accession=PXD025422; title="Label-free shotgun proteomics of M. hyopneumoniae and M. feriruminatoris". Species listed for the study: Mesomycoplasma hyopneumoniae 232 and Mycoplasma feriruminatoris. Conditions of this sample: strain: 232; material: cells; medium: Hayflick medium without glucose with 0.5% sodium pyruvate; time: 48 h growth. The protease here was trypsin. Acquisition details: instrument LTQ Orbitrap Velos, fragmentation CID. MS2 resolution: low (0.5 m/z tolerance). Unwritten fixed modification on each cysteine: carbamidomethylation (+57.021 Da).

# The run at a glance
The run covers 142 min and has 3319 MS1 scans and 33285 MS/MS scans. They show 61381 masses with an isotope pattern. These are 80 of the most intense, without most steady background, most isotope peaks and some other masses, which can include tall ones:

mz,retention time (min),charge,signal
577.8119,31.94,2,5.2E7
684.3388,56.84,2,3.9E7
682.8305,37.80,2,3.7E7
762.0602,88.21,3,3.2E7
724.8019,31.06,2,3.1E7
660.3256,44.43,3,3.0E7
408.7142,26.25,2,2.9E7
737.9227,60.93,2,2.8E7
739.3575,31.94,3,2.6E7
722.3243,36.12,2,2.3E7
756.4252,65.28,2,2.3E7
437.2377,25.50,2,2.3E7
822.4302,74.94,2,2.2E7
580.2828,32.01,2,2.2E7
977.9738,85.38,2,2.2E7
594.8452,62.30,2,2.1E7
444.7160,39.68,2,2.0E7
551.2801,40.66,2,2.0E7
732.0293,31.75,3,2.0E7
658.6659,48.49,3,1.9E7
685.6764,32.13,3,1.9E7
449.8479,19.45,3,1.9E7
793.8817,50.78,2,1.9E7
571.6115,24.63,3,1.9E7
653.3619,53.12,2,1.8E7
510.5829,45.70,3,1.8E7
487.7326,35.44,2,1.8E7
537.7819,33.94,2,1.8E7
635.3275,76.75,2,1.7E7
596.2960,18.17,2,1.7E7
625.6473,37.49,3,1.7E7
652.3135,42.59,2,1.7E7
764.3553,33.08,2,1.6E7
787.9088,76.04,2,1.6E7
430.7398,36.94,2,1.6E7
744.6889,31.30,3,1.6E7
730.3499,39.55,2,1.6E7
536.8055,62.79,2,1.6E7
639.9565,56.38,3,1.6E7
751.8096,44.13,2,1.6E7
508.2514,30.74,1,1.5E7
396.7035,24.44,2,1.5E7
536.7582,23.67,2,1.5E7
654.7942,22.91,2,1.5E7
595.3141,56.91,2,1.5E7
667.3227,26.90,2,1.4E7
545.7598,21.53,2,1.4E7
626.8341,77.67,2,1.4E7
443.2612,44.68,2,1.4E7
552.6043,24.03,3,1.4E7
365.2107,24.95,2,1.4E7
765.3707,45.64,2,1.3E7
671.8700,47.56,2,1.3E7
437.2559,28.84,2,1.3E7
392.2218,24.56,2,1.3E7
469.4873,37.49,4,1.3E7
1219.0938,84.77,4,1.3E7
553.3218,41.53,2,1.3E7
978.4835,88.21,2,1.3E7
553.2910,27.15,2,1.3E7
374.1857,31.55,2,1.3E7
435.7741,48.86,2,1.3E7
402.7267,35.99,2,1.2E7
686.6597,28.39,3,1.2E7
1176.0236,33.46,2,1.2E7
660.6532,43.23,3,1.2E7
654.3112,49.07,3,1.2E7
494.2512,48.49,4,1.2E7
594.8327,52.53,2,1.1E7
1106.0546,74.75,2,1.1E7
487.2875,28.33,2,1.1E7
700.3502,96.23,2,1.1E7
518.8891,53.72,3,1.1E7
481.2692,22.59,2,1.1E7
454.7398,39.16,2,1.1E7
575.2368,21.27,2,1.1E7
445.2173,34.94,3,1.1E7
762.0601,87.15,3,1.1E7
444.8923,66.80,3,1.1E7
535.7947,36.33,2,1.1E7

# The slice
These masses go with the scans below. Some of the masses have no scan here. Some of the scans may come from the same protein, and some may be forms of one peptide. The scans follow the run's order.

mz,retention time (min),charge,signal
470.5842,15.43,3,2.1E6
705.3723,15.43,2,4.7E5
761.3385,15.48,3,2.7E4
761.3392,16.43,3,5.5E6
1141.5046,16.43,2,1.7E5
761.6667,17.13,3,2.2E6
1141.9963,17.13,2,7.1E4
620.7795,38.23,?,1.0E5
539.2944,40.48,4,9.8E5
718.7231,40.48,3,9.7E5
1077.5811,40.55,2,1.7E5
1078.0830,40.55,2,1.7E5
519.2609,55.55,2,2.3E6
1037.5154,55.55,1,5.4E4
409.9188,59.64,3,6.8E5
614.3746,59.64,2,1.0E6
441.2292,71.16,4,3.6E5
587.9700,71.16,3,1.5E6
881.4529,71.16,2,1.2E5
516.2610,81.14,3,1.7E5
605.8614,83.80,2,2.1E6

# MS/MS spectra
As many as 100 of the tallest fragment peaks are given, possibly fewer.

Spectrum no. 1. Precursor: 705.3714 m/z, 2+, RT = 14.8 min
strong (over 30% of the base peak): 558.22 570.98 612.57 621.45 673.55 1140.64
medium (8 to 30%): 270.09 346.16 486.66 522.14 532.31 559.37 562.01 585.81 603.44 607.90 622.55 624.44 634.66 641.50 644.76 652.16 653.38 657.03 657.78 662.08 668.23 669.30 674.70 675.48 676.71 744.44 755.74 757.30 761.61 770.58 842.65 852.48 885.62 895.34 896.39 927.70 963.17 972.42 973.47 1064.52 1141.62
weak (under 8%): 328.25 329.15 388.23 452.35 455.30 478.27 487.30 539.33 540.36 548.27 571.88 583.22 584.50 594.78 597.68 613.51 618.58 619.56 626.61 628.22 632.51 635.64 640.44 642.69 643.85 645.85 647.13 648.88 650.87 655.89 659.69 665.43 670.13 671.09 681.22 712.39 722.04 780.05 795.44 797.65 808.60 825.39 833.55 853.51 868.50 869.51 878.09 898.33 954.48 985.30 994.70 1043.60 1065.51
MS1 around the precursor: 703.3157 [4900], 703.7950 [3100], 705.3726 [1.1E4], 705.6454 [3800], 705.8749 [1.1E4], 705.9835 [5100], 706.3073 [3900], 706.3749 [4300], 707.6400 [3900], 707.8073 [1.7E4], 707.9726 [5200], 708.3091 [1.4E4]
Best candidate: PATPASQAKPDQAK 0.99
From: PB1 domain-containing protein (mhp683, Q5ZZM4, Mesomycoplasma hyopneumoniae)
Interpreted peaks:
y3: 346.16
y5: 558.22
y7: 757.30
y8: 885.62
y9: 972.42
y10: 1043.60
y11: 1140.64
y11++: 570.98
y12++: 621.45
y13++: 657.03
b3: 270.09
b7: 653.38
b9: 852.48
b11: 1064.52
y3-H2O: 328.25
y3-NH3: 329.15
y8-NH3: 868.50
y9-H2O: 954.48
y12-H2O++: 612.57
b9 iso1: 853.51
y8-NH3 iso1: 869.51
y9 iso1: 973.47
b11 iso1: 1065.51
y11 iso1: 1141.62

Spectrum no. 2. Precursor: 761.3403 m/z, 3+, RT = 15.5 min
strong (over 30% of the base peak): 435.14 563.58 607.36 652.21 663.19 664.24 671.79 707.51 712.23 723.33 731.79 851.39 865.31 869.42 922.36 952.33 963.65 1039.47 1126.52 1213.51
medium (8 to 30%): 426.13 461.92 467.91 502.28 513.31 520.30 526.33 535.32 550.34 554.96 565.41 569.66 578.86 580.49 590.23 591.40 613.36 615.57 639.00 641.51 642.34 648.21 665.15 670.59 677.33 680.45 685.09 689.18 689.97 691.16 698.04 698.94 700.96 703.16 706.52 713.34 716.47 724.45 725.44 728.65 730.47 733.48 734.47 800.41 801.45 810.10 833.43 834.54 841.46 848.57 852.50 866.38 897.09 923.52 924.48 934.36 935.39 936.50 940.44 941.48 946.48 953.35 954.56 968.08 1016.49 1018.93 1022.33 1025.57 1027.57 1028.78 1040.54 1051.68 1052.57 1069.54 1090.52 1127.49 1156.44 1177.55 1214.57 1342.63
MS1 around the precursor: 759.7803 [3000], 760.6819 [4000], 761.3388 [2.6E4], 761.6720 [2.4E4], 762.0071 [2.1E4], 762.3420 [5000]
Best candidate: EVKPESAQAESSSSNSNDSNSK 0.99
From: PB1 domain-containing protein (mhp683, Q5ZZM4, Mesomycoplasma hyopneumoniae)
Interpreted peaks:
y4: 435.14
y5: 550.34
y6: 664.24
y8: 865.31
y9: 952.33
y10: 1039.47
y11: 1126.52
y11++: 563.58
y12: 1213.51
y12++: 607.36
y13++: 671.79
y14++: 707.51
y19++: 963.65
y20++: 1027.57
b8: 869.42
b9: 940.44
b10: 1069.54
b10++: 535.32
b11: 1156.44
b11++: 578.86
b16++: 810.10
b18++: 924.48
b19++: 968.08
y9-H2O: 934.36
y10-NH3: 1022.33
b7-H2O: 723.33
b8-H2O: 851.39
a6: 642.34
a8 or y17-H2O++: 841.46
y6 iso1: 665.15
b7-H2O iso1: 724.45
b8-H2O iso1: 852.50
y8 iso1: 866.38
y9 iso1: 953.35
y10 iso1: 1040.54
y11 iso1: 1127.49
y12 iso1: 1214.57

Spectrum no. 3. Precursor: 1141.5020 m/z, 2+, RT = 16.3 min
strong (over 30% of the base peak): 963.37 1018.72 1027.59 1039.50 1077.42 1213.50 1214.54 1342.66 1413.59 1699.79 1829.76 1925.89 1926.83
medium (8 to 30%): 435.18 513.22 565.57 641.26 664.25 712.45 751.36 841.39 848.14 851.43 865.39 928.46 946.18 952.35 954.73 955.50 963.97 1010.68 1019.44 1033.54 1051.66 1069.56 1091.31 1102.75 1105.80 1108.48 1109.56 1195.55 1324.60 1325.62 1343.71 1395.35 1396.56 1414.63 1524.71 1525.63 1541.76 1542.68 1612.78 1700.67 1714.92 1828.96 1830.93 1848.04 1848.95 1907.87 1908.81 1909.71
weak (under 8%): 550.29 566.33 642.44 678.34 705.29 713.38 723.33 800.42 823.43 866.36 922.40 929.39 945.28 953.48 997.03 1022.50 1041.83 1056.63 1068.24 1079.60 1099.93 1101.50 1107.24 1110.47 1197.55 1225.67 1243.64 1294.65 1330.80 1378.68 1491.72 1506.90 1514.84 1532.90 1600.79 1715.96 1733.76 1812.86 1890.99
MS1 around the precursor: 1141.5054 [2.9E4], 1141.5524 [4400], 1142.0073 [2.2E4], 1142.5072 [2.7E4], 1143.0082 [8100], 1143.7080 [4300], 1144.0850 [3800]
Same neutral mass as scan 2, at another charge. The peaks in common include that scan's y5, y6, y8, y9, y10, y12, y19++ and y20++.
Best candidate: EVKPESAQAESSSSNSNDSNSK 0.99
From: PB1 domain-containing protein (mhp683, Q5ZZM4, Mesomycoplasma hyopneumoniae)
Interpreted peaks:
y4: 435.18
y5: 550.29
y6: 664.25
y7: 751.36
y8: 865.39
y9: 952.35
y10: 1039.50
y12: 1213.50
y13: 1342.66
y14: 1413.59
y15: 1541.76
y16: 1612.78
y17: 1699.79
y19: 1925.89
y19++: 963.37
y20++: 1027.59
y21++: 1077.42
b10: 1069.56
b12: 1243.64
b13: 1330.80
y10-NH3: 1022.50
y11-H2O: 1108.48
y11-NH3: 1109.56
y12-H2O: 1195.55
y13-H2O: 1324.60
y14-NH3: 1396.56
y15-NH3: 1524.71
y19-H2O: 1907.87
y19-NH3: 1908.81
y20-H2O++: 1018.72
b7-H2O: 723.33
b8-H2O: 851.43
b9-H2O: 922.40
b10-H2O: 1051.66
b12-H2O: 1225.67
b15-NH3: 1514.84
b16-H2O: 1600.79
b18-H2O: 1829.76
y17-H2O++ or a8: 841.39
y8 iso1: 866.36
y9 iso1: 953.48
y11-NH3 iso1: 1110.47
y12 iso1: 1214.54
y13 iso1: 1343.71
y14 iso1: 1414.63
y15-NH3 iso1: 1525.63
y15 iso1: 1542.68
y17 iso1: 1700.67
b18-H2O iso1: 1830.93
y19-NH3 iso1: 1909.71
y19 iso1: 1926.83

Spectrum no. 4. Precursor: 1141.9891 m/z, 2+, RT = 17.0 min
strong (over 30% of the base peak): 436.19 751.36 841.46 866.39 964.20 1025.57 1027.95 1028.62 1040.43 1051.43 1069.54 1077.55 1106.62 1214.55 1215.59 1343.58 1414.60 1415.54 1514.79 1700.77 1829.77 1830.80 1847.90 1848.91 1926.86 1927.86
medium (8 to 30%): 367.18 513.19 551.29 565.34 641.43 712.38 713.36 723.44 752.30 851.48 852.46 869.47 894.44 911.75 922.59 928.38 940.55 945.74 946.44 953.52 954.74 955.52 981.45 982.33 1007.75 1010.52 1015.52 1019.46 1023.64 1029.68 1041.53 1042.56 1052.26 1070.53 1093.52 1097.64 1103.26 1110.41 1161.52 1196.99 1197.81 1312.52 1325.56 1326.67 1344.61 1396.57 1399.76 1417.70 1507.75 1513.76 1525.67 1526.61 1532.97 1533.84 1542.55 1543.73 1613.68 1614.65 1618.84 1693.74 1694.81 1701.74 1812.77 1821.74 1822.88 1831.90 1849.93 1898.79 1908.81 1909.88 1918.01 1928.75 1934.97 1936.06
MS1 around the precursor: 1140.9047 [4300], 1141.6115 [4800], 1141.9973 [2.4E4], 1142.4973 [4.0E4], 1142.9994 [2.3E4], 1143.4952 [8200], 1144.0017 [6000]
Compared with scan 2, the neutral mass is about 0.96 Da heavier. The peaks in common include that scan's b8, b9, b10 and y20++.
Best candidate: EVKPESAQAESSSSNSNDSN[Deamidated]SK 0.80 or EVKPESAQAESSSSN[Deamidated]SNDSNSK 0.05
From: PB1 domain-containing protein (mhp683, Q5ZZM4, Mesomycoplasma hyopneumoniae)
Interpreted peaks for the first candidate:
y4: 436.19
y5: 551.29
y8: 866.39
y9: 953.52
y10: 1040.43
y12: 1214.55
y13: 1343.58
y14: 1414.60
y15: 1542.55
y16: 1613.68
y17: 1700.77
y18: 1829.77
y19: 1926.86
y19++: 964.20
y20++: 1027.95
y21++: 1077.55
b8: 869.47
b9: 940.55
b10: 1069.54
b14: 1417.70
b16: 1618.84
b18: 1847.90
b19: 1934.97
b20++: 1025.57
y13-H2O: 1325.56
y14-H2O: 1396.57
y15-NH3: 1525.67
y18-NH3: 1812.77
y19-H2O: 1908.81
b5-H2O: 565.34
b7-H2O: 723.44
b8-H2O: 851.48
b8-NH3: 852.46
b9-H2O: 922.59
b14-H2O: 1399.76
b15-H2O: 1513.76
b18-NH3: 1830.80
a7: 713.36
a8: 841.46
b10 iso1: 1070.53
y12 iso1: 1215.59
y13 iso1: 1344.61
y14 iso1: 1415.54
y15-NH3 iso1: 1526.61
y15 iso1: 1543.73
y16 iso1: 1614.65
y17 iso1: 1701.74
b18-NH3 iso1: 1831.90
b18 iso1: 1848.91
y19 iso1: 1927.86

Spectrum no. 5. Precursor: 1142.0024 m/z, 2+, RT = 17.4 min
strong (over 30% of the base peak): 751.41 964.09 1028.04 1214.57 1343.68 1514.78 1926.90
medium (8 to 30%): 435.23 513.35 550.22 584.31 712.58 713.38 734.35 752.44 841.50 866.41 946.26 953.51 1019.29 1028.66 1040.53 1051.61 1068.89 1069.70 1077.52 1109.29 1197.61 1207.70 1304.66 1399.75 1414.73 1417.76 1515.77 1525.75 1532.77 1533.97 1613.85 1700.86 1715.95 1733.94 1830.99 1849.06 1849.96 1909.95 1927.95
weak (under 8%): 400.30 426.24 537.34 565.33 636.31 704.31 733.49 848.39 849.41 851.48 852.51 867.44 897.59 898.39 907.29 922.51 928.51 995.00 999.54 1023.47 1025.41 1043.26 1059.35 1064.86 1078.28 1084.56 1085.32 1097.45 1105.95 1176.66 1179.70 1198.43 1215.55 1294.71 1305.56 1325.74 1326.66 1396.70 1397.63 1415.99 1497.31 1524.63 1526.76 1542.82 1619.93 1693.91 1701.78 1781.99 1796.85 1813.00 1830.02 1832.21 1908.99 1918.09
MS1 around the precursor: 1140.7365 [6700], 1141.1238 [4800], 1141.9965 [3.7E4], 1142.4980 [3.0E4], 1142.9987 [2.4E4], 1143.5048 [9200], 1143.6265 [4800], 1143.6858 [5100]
Against scan 2, the neutral mass is about 0.99 Da heavier. The peaks in common include scan 2's b10, y4, y5, y19++ and y20++.
Best candidate: EVKPESAQAESSSSN[Deamidated]SNDSNSK 0.95 or EVKPESAQAESSSSNSN[Deamidated]DSNSK 0.05
From: PB1 domain-containing protein (mhp683, Q5ZZM4, Mesomycoplasma hyopneumoniae)
Interpreted peaks for the first candidate:
y4: 435.23
y5: 550.22
y7: 751.41
y8: 866.41
y9: 953.51
y10: 1040.53
y12: 1214.57
y13: 1343.68
y14: 1414.73
y15: 1542.82
y16: 1613.85
y17: 1700.86
y19: 1926.90
y19++: 964.09
y20++: 1028.04
y21++: 1077.52
b10: 1069.70
b14: 1417.76
b15: 1532.77
b16: 1619.93
b17: 1733.94
y7-H2O: 733.49
y7-NH3: 734.35
y8-H2O: 848.39
y8-NH3: 849.41
y10-NH3: 1023.47
y12-NH3: 1197.61
y13-H2O: 1325.74
y14-H2O: 1396.70
y15-H2O: 1524.63
y15-NH3: 1525.75
y19-H2O: 1908.99
y20-H2O++: 1019.29
b5-H2O: 565.33
b8-NH3: 852.51
b9-H2O: 922.51
b10-H2O: 1051.61
b14-H2O: 1399.75
b15-H2O: 1514.78
a8: 841.50
y7 iso1: 752.44
y8 iso1: 867.44
y12-NH3 iso1: 1198.43
y12 iso1: 1215.55
y15-NH3 iso1: 1526.76
b15 iso1: 1533.97
y17 iso1: 1701.78
y19-H2O iso1: 1909.95
y19 iso1: 1927.95

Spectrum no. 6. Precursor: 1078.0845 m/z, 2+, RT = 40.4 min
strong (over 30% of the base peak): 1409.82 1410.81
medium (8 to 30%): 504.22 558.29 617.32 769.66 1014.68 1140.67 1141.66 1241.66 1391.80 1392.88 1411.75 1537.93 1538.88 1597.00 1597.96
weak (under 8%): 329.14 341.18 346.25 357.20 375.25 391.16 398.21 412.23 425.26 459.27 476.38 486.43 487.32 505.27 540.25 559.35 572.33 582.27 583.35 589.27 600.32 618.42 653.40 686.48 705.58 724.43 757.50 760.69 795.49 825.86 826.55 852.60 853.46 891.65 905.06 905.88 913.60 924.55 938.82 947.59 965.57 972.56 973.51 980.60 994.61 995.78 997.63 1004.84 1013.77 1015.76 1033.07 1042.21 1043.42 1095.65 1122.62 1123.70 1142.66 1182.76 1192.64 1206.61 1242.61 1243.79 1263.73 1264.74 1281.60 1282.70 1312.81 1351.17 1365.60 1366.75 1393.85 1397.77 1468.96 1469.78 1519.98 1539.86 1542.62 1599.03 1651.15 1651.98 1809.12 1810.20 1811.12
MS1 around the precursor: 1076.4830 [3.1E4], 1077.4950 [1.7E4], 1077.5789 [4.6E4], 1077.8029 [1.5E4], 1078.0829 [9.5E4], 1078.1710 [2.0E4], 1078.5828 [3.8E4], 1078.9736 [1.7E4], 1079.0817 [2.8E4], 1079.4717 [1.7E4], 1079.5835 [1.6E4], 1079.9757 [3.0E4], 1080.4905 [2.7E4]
Best candidate: FINEIKPATPASQAKPDQAK picked at isotope +1 0.99
From: PB1 domain-containing protein (mhp683, Q5ZZM4, Mesomycoplasma hyopneumoniae)
Interpreted peaks:
y3: 346.25
y5: 558.29
y6: 686.48
y7: 757.50
y9: 972.56
y11: 1140.67
y12: 1241.66
y13: 1312.81
y14: 1409.82
y14++: 705.58
y15: 1537.93
y15++: 769.66
y16: 1651.15
y18++: 947.59
b3: 375.25
b4: 504.22
b5: 617.32
b8: 913.60
b9: 1014.68
b11: 1182.76
b13: 1397.77
b15: 1597.00
b17: 1809.12
y5-H2O: 540.25
y11-H2O: 1122.62
y14-H2O: 1391.80
y15-H2O: 1519.98
b3-H2O: 357.20
b4-NH3: 487.32
b5-NH3: 600.32
b9-NH3: 997.63
a4: 476.38
a5: 589.27
b4 iso1: 505.27
y5 iso1: 559.35
b5 iso1: 618.42
y9 iso1: 973.51
b9 iso1: 1015.76
y11 iso1: 1141.66
y12 iso1: 1242.61
y14-H2O iso1: 1392.88
y14 iso1: 1410.81
y15 iso1: 1538.88
b15 iso1: 1597.96
y16 iso1: 1651.98
b17 iso1: 1810.20

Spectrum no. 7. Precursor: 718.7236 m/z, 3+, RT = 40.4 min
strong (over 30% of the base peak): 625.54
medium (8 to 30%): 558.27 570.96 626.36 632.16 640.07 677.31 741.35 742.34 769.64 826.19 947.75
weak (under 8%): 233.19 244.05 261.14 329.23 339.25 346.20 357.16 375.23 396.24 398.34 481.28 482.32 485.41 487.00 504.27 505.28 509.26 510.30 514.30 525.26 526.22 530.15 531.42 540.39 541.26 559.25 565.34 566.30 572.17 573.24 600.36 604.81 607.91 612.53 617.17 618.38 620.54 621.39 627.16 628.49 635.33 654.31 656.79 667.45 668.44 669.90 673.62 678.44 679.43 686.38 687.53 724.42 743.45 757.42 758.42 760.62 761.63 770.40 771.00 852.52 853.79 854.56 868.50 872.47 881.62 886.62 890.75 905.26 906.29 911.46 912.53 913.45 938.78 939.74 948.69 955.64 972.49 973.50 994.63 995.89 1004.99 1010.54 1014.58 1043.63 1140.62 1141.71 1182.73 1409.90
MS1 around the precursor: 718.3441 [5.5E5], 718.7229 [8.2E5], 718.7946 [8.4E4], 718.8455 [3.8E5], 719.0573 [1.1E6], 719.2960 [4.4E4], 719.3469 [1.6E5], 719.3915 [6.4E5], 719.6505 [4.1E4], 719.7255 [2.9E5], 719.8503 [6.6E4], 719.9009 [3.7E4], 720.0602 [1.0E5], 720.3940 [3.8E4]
Compared with scan 1, this peptide measures about 744.42 Da heavier. Recurring here: scan 1's y3, y5, y7, y9, y11, y11++ and y12++. Moved by the same mass: that scan's b3 to 1014.58 (b9 here).
Best candidate: FINEIKPATPASQAKPDQAK 0.99
From: PB1 domain-containing protein (mhp683, Q5ZZM4, Mesomycoplasma hyopneumoniae)
Interpreted peaks:
y3: 346.20
y5: 558.27
y6: 686.38
y7: 757.42
y9: 972.49
y11: 1140.62
y11++: 570.96
y12++: 621.39
y15++: 769.64
y16++: 826.19
y18++: 947.75
y18+++: 632.16
b3: 375.23
b4: 504.27
b9: 1014.58
b12++: 635.33
y3-NH3: 329.23
y6-H2O: 668.44
b3-H2O: 357.16
b5-NH3: 600.36
y5 iso1: 559.25
y6 iso1: 687.53
y7 iso1: 758.42
y9 iso1: 973.50
y11 iso1: 1141.71

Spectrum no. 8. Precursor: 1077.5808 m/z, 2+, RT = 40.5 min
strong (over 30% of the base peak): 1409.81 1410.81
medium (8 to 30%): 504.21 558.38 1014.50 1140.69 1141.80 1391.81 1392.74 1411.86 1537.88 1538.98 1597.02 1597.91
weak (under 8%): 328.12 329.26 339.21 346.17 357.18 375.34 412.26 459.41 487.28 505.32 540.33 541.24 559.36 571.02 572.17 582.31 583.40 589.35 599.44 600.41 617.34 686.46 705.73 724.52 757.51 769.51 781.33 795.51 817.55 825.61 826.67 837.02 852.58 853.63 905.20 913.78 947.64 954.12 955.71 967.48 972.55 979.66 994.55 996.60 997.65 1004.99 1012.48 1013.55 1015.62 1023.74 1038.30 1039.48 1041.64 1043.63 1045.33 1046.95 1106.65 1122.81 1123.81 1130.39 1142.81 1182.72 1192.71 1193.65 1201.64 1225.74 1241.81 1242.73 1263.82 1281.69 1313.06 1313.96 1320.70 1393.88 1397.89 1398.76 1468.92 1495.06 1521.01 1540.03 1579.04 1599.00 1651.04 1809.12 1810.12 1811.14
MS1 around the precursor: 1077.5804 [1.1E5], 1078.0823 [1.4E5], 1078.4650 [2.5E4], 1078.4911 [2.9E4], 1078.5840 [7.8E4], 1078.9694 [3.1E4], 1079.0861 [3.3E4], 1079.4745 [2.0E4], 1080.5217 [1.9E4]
The same neutral mass as scan 7, in a different charge state and at about the same time. Shared peaks include scan 7's y5, y6, y7, y9, y11, y11++, y15++ and y18++.
Best candidate: FINEIKPATPASQAKPDQAK 0.99
From: PB1 domain-containing protein (mhp683, Q5ZZM4, Mesomycoplasma hyopneumoniae)
Interpreted peaks:
y3: 346.17
y5: 558.38
y6: 686.46
y7: 757.51
y9: 972.55
y10: 1043.63
y11: 1140.69
y11++: 571.02
y14: 1409.81
y15: 1537.88
y15++: 769.51
y16: 1651.04
y18++: 947.64
b3: 375.34
b4: 504.21
b5: 617.34
b8: 913.78
b9: 1014.50
b11: 1182.72
b13: 1397.89
b14: 1468.92
b15: 1597.02
b17: 1809.12
y3-NH3: 329.26
y5-H2O: 540.33
y11-H2O: 1122.81
y14-H2O: 1391.81
b3-H2O: 357.18
b4-NH3: 487.28
b5-H2O: 599.44
b5-NH3: 600.41
b7-NH3: 825.61
b9-H2O: 996.60
b9-NH3: 997.65
a5: 589.35
b4 iso1: 505.32
y5 iso1: 559.36
b9 iso1: 1015.62
y11-H2O iso1: 1123.81
y11 iso1: 1141.80
y14-H2O iso1: 1392.74
b13 iso1: 1398.76
y14 iso1: 1410.81
y15 iso1: 1538.98
b15 iso1: 1597.91
b17 iso1: 1810.12

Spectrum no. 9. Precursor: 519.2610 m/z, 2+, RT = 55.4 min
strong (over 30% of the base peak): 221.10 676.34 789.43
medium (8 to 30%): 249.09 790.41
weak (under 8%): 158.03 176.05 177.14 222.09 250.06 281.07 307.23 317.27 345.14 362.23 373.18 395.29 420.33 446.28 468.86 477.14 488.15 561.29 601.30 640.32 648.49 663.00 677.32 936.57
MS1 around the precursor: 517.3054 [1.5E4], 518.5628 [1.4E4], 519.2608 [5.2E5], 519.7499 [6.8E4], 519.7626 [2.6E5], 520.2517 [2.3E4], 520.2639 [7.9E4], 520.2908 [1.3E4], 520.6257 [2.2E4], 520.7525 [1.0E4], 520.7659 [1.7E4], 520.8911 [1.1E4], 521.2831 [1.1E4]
Best candidate: TFLDDEVAK 0.99
From: PB1 domain-containing protein (mhp683, Q5ZZM4, Mesomycoplasma hyopneumoniae)
Interpreted peaks:
y3: 317.27
y5: 561.29
y6: 676.34
y7: 789.43
y7++: 395.29
y8++: 468.86
b2: 249.09
b3: 362.23
b4: 477.14
a2: 221.10
y6 iso1: 677.32
y7 iso1: 790.41

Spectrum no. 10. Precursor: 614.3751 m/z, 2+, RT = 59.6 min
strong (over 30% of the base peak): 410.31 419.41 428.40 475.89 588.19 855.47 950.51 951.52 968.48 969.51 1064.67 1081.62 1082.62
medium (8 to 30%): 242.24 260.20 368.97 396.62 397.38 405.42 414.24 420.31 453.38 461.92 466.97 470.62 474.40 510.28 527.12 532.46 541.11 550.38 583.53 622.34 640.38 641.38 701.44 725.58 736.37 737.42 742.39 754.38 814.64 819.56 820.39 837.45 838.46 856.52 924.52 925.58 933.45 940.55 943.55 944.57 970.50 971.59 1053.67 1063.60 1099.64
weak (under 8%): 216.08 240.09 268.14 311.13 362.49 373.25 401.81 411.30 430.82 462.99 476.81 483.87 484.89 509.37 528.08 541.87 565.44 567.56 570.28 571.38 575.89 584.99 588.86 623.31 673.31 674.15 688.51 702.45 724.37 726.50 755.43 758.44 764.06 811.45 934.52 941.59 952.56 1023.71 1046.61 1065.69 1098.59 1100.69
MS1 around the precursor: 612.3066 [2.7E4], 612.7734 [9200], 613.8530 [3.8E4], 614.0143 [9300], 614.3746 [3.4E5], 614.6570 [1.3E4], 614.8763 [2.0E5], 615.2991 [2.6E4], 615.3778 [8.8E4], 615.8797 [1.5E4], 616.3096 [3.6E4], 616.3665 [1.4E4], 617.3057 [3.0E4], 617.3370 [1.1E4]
Best candidate: QREIINTLLK 0.99
From: PB1 domain-containing protein (mhp683, Q5ZZM4, Mesomycoplasma hyopneumoniae)
Interpreted peaks:
y2: 260.20
y3: 373.25
y4: 474.40
y5: 588.19
y6: 701.44
y7: 814.64
y8: 943.55
y9: 1099.64
y9++: 550.38
b3: 414.24
b5: 640.38
b6: 754.38
b7: 855.47
b7++: 428.40
b8: 968.48
b9: 1081.62
y2-H2O: 242.24
y5-H2O: 570.28
y5-NH3: 571.38
b2-NH3: 268.14
b4-H2O: 509.37
b4-NH3: 510.28
b5-H2O: 622.34
b6-H2O: 736.37
b7-H2O: 837.45
b8-H2O: 950.51
b8-NH3: 951.52
b9-H2O: 1063.60
a8: 940.55
a9: 1053.67
b5 iso1: 641.38
y6 iso1: 702.45
b6 iso1: 755.43
b7 iso1: 856.52
y8 iso1: 944.57
b8-NH3 iso1: 952.56
b9 iso1: 1082.62
y9 iso1: 1100.69

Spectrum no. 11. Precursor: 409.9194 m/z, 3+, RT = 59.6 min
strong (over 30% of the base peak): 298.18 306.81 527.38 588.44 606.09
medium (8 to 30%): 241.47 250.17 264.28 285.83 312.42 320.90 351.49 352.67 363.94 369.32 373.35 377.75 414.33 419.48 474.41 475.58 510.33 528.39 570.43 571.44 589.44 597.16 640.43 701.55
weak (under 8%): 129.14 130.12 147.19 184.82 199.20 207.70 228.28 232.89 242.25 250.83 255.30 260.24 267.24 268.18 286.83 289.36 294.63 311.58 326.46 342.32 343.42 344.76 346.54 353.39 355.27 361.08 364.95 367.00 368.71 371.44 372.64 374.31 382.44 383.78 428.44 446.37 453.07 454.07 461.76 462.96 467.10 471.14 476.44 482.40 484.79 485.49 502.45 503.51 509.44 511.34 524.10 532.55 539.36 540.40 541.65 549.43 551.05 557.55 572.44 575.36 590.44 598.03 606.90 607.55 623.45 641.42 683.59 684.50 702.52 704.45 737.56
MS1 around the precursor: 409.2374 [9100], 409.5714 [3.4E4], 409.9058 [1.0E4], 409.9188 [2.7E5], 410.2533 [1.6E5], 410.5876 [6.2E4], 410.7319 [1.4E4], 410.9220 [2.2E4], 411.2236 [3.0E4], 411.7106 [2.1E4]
The same neutral mass as scan 10, in a different charge state and at about the same time. Shared peaks include that scan's b3, b5, y2, y3, y4, y5 and y6.
Best candidate: QREIINTLLK 0.99
From: PB1 domain-containing protein (mhp683, Q5ZZM4, Mesomycoplasma hyopneumoniae)
Interpreted peaks:
y1: 147.19
y2: 260.24
y3: 373.35
y4: 474.41
y5: 588.44
y6: 701.55
y6++: 351.49
b3: 414.33
b4: 527.38
b4++: 264.28
b5: 640.43
b5++: 320.90
b6++: 377.75
y5-H2O: 570.43
y5-H2O++: 285.83
b2-H2O: 267.24
b2-NH3: 268.18
b4-NH3: 510.33
b7-H2O++: 419.48
y3 iso1: 374.31
b4-NH3 iso1: 511.34
b4 iso1: 528.39
y5 iso1: 589.44
b5 iso1: 641.42
y6 iso1: 702.52

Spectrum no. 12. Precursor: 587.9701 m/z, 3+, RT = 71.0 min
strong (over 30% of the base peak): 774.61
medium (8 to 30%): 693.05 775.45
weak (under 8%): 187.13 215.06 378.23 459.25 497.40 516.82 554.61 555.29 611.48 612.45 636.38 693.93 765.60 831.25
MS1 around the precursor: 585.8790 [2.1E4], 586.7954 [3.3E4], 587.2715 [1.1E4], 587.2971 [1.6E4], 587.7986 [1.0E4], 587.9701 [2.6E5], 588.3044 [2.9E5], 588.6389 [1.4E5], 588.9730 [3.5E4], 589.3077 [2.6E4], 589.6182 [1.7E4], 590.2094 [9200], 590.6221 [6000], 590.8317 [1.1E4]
Best candidate: TLYYLDFHHLPQSK 0.99
From: PB1 domain-containing protein (mhp683, Q5ZZM4, Mesomycoplasma hyopneumoniae)
Interpreted peaks:
y4: 459.25
y8++: 497.40
y10++: 611.48
y11++: 693.05
y12++: 774.61
y12+++: 516.82
b2: 215.06
b3: 378.23
a2: 187.13

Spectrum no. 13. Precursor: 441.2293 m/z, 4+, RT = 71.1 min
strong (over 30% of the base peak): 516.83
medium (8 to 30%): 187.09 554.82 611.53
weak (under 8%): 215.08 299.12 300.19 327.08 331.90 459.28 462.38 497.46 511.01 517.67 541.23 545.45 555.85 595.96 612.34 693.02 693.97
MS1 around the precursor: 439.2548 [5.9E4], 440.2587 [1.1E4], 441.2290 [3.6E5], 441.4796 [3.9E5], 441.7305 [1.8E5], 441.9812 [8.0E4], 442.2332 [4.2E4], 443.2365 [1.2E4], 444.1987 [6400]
The same neutral mass as scan 12, at another charge and at about the same time. Recurring here: scan 12's b2, y8++, y10++, y11++ and y12+++.
Best candidate: TLYYLDFHHLPQSK 0.99
From: PB1 domain-containing protein (mhp683, Q5ZZM4, Mesomycoplasma hyopneumoniae)
Interpreted peaks:
y8++: 497.46
y8+++: 331.90
y9++: 554.82
y10++: 611.53
y11++: 693.02
y11+++: 462.38
y12+++: 516.83
b2: 215.08
b4: 541.23
a2: 187.09

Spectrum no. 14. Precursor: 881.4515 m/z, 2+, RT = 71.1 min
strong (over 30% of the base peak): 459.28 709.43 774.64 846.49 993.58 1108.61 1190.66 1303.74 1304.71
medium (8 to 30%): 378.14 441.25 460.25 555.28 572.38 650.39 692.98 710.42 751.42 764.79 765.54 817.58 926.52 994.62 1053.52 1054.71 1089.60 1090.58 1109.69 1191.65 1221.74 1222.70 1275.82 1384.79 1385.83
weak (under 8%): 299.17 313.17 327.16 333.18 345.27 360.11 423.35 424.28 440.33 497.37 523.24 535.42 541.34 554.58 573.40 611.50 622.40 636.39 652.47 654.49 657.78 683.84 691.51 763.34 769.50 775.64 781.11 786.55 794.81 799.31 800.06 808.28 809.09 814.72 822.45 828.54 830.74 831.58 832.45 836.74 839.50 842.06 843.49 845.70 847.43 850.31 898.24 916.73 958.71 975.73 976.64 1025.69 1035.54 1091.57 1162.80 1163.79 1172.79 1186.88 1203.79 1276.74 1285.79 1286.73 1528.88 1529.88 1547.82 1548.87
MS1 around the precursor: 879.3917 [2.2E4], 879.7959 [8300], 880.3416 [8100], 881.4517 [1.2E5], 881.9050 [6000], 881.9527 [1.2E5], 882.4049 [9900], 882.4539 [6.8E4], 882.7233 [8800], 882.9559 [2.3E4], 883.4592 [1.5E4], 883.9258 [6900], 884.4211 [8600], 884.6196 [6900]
Same neutral mass as scan 12, at another charge and at about the same time. Shared peaks include scan 12's b3, y4, y8++, y11++ and y12++.
Best candidate: TLYYLDFHHLPQSK 0.99
From: PB1 domain-containing protein (mhp683, Q5ZZM4, Mesomycoplasma hyopneumoniae)
Interpreted peaks:
y4: 459.28
y5: 572.38
y6: 709.43
y7: 846.49
y8: 993.58
y8++: 497.37
y9: 1108.61
y10: 1221.74
y11: 1384.79
y11++: 692.98
y12: 1547.82
y12++: 774.64
b3: 378.14
b4: 541.34
b5: 654.49
b6: 769.50
b8: 1053.52
b9: 1190.66
b10: 1303.74
b12: 1528.88
y3-NH3: 345.27
y4-H2O: 441.25
y6-H2O: 691.51
y7-H2O: 828.54
y9-H2O: 1090.58
b4-H2O: 523.24
b5-H2O: 636.39
b6-H2O: 751.42
b8-H2O: 1035.54
y5-NH3 or y9++: 555.28
y4 iso1: 460.25
y5 iso1: 573.40
y6 iso1: 710.42
y7 iso1: 847.43
y8 iso1: 994.62
b8 iso1: 1054.71
y9 iso1: 1109.69
b9 iso1: 1191.65
y10 iso1: 1222.70
b10 iso1: 1304.71
y11 iso1: 1385.83
y12 iso1: 1548.87

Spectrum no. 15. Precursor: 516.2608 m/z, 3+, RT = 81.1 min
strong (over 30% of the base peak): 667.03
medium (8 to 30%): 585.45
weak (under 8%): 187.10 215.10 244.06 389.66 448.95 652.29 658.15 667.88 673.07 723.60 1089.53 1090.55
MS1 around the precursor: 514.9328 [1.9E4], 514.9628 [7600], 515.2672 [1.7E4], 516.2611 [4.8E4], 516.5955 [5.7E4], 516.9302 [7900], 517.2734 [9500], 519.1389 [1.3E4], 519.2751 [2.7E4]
Relative to scan 14, the neutral mass is about 215.13 Da lighter. Moved by the same mass, divided by the ion's charge: scan 14's y4 to 244.06 (y2 here), y11++ to 585.45 (y9++ here), y12++ to 667.03 (y10++ here).
Best candidate: TLYYLDFHHLPQ 0.90
From: PB1 domain-containing protein (mhp683, Q5ZZM4, Mesomycoplasma hyopneumoniae)
Interpreted peaks:
y2: 244.06
y9++: 585.45
y10++: 667.03
y11++: 723.60
b2: 215.10
a2: 187.10

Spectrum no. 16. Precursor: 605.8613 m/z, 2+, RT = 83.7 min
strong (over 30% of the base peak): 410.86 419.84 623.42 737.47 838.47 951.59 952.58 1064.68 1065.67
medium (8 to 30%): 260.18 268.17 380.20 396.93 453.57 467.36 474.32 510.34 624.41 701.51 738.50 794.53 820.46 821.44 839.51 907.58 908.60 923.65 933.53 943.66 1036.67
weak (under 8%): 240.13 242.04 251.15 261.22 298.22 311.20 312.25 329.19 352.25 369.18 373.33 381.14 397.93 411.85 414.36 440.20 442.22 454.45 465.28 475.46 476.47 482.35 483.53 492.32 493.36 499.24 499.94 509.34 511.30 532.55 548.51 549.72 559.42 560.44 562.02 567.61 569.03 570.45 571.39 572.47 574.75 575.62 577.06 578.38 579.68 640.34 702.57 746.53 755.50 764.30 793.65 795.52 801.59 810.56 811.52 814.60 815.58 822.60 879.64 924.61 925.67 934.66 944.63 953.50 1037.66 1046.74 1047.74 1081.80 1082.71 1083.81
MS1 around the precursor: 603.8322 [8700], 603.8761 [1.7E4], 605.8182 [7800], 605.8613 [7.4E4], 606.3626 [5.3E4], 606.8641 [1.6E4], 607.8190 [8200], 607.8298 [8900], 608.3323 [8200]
Compared with scan 10, the neutral mass is about 17.03 Da lighter. Shared peaks include scan 10's y2, y3, y4, y6, y7 and y8. Moved by the same mass, divided by the ion's charge: scan 10's b5 to 623.42, b6 to 737.47, b7 to 838.47, b7++ to 419.84, b8 to 951.59.
Best candidate: [Gln->pyro-Glu]-QREIINTLLK 0.99
From: PB1 domain-containing protein (mhp683, Q5ZZM4, Mesomycoplasma hyopneumoniae)
Interpreted peaks:
y2: 260.18
y3: 373.33
y4: 474.32
y6: 701.51
y7: 814.60
y8: 943.66
b2: 268.17
b4: 510.34
b5: 623.42
b6: 737.47
b7: 838.47
b7++: 419.84
b8: 951.59
b9: 1064.68
y5-H2O: 570.45
y5-NH3: 571.39
y9-H2O: 1081.80
y9-NH3: 1082.71
b2-NH3: 251.15
b3-NH3: 380.20
b4-H2O: 492.32
b4-NH3: 493.36
b7-H2O: 820.46
b8-H2O: 933.53
b9-H2O: 1046.74
b9-NH3: 1047.74
a2: 240.13
a4: 482.35
a9: 1036.67
b3-NH3 iso1: 381.14
b4 iso1: 511.30
y5-NH3 iso1: 572.47
b5 iso1: 624.41
y6 iso1: 702.57
b6 iso1: 738.50
y7 iso1: 815.58
b7 iso1: 839.51
y8 iso1: 944.63
b8 iso1: 952.58
b9 iso1: 1065.67
y9-NH3 iso1: 1083.81

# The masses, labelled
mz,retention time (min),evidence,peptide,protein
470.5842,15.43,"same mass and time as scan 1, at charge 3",PATPASQAKPDQAK,mhp683
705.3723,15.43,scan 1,PATPASQAKPDQAK,mhp683
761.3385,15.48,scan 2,EVKPESAQAESSSSNSNDSNSK,mhp683
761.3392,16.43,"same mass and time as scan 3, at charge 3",EVKPESAQAESSSSNSNDSNSK,mhp683
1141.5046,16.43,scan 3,EVKPESAQAESSSSNSNDSNSK,mhp683
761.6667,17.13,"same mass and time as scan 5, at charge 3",EVKPESAQAESSSSN[Deamidated]SNDSNSK (site uncertain),mhp683
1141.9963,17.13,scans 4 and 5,EVKPESAQAESSSSN[Deamidated]SNDSNSK (site uncertain),mhp683
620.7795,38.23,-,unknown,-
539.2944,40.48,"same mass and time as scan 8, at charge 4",FINEIKPATPASQAKPDQAK,mhp683
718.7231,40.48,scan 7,FINEIKPATPASQAKPDQAK,mhp683
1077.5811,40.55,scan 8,FINEIKPATPASQAKPDQAK,mhp683
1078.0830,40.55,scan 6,FINEIKPATPASQAKPDQAK picked at isotope +1,mhp683
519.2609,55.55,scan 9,TFLDDEVAK,mhp683
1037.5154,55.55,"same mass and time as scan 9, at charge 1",TFLDDEVAK,mhp683
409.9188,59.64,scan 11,QREIINTLLK,mhp683
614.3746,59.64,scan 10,QREIINTLLK,mhp683
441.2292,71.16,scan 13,TLYYLDFHHLPQSK,mhp683
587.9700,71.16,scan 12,TLYYLDFHHLPQSK,mhp683
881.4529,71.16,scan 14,TLYYLDFHHLPQSK,mhp683
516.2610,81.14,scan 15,TLYYLDFHHLPQ,mhp683
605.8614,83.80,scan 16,[Gln->pyro-Glu]-QREIINTLLK,mhp683

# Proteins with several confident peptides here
- Scans 1, 2, 3, 4, 5, 6, 7, 8, 9, 10, 11, 12, 13, 14, 15 and 16: 7 peptides of PB1 domain-containing protein (mhp683, Q5ZZM4, Mesomycoplasma hyopneumoniae). These scans cover residues 544-553, 618-640, 654-673 and 677-698 of its 1194 residues.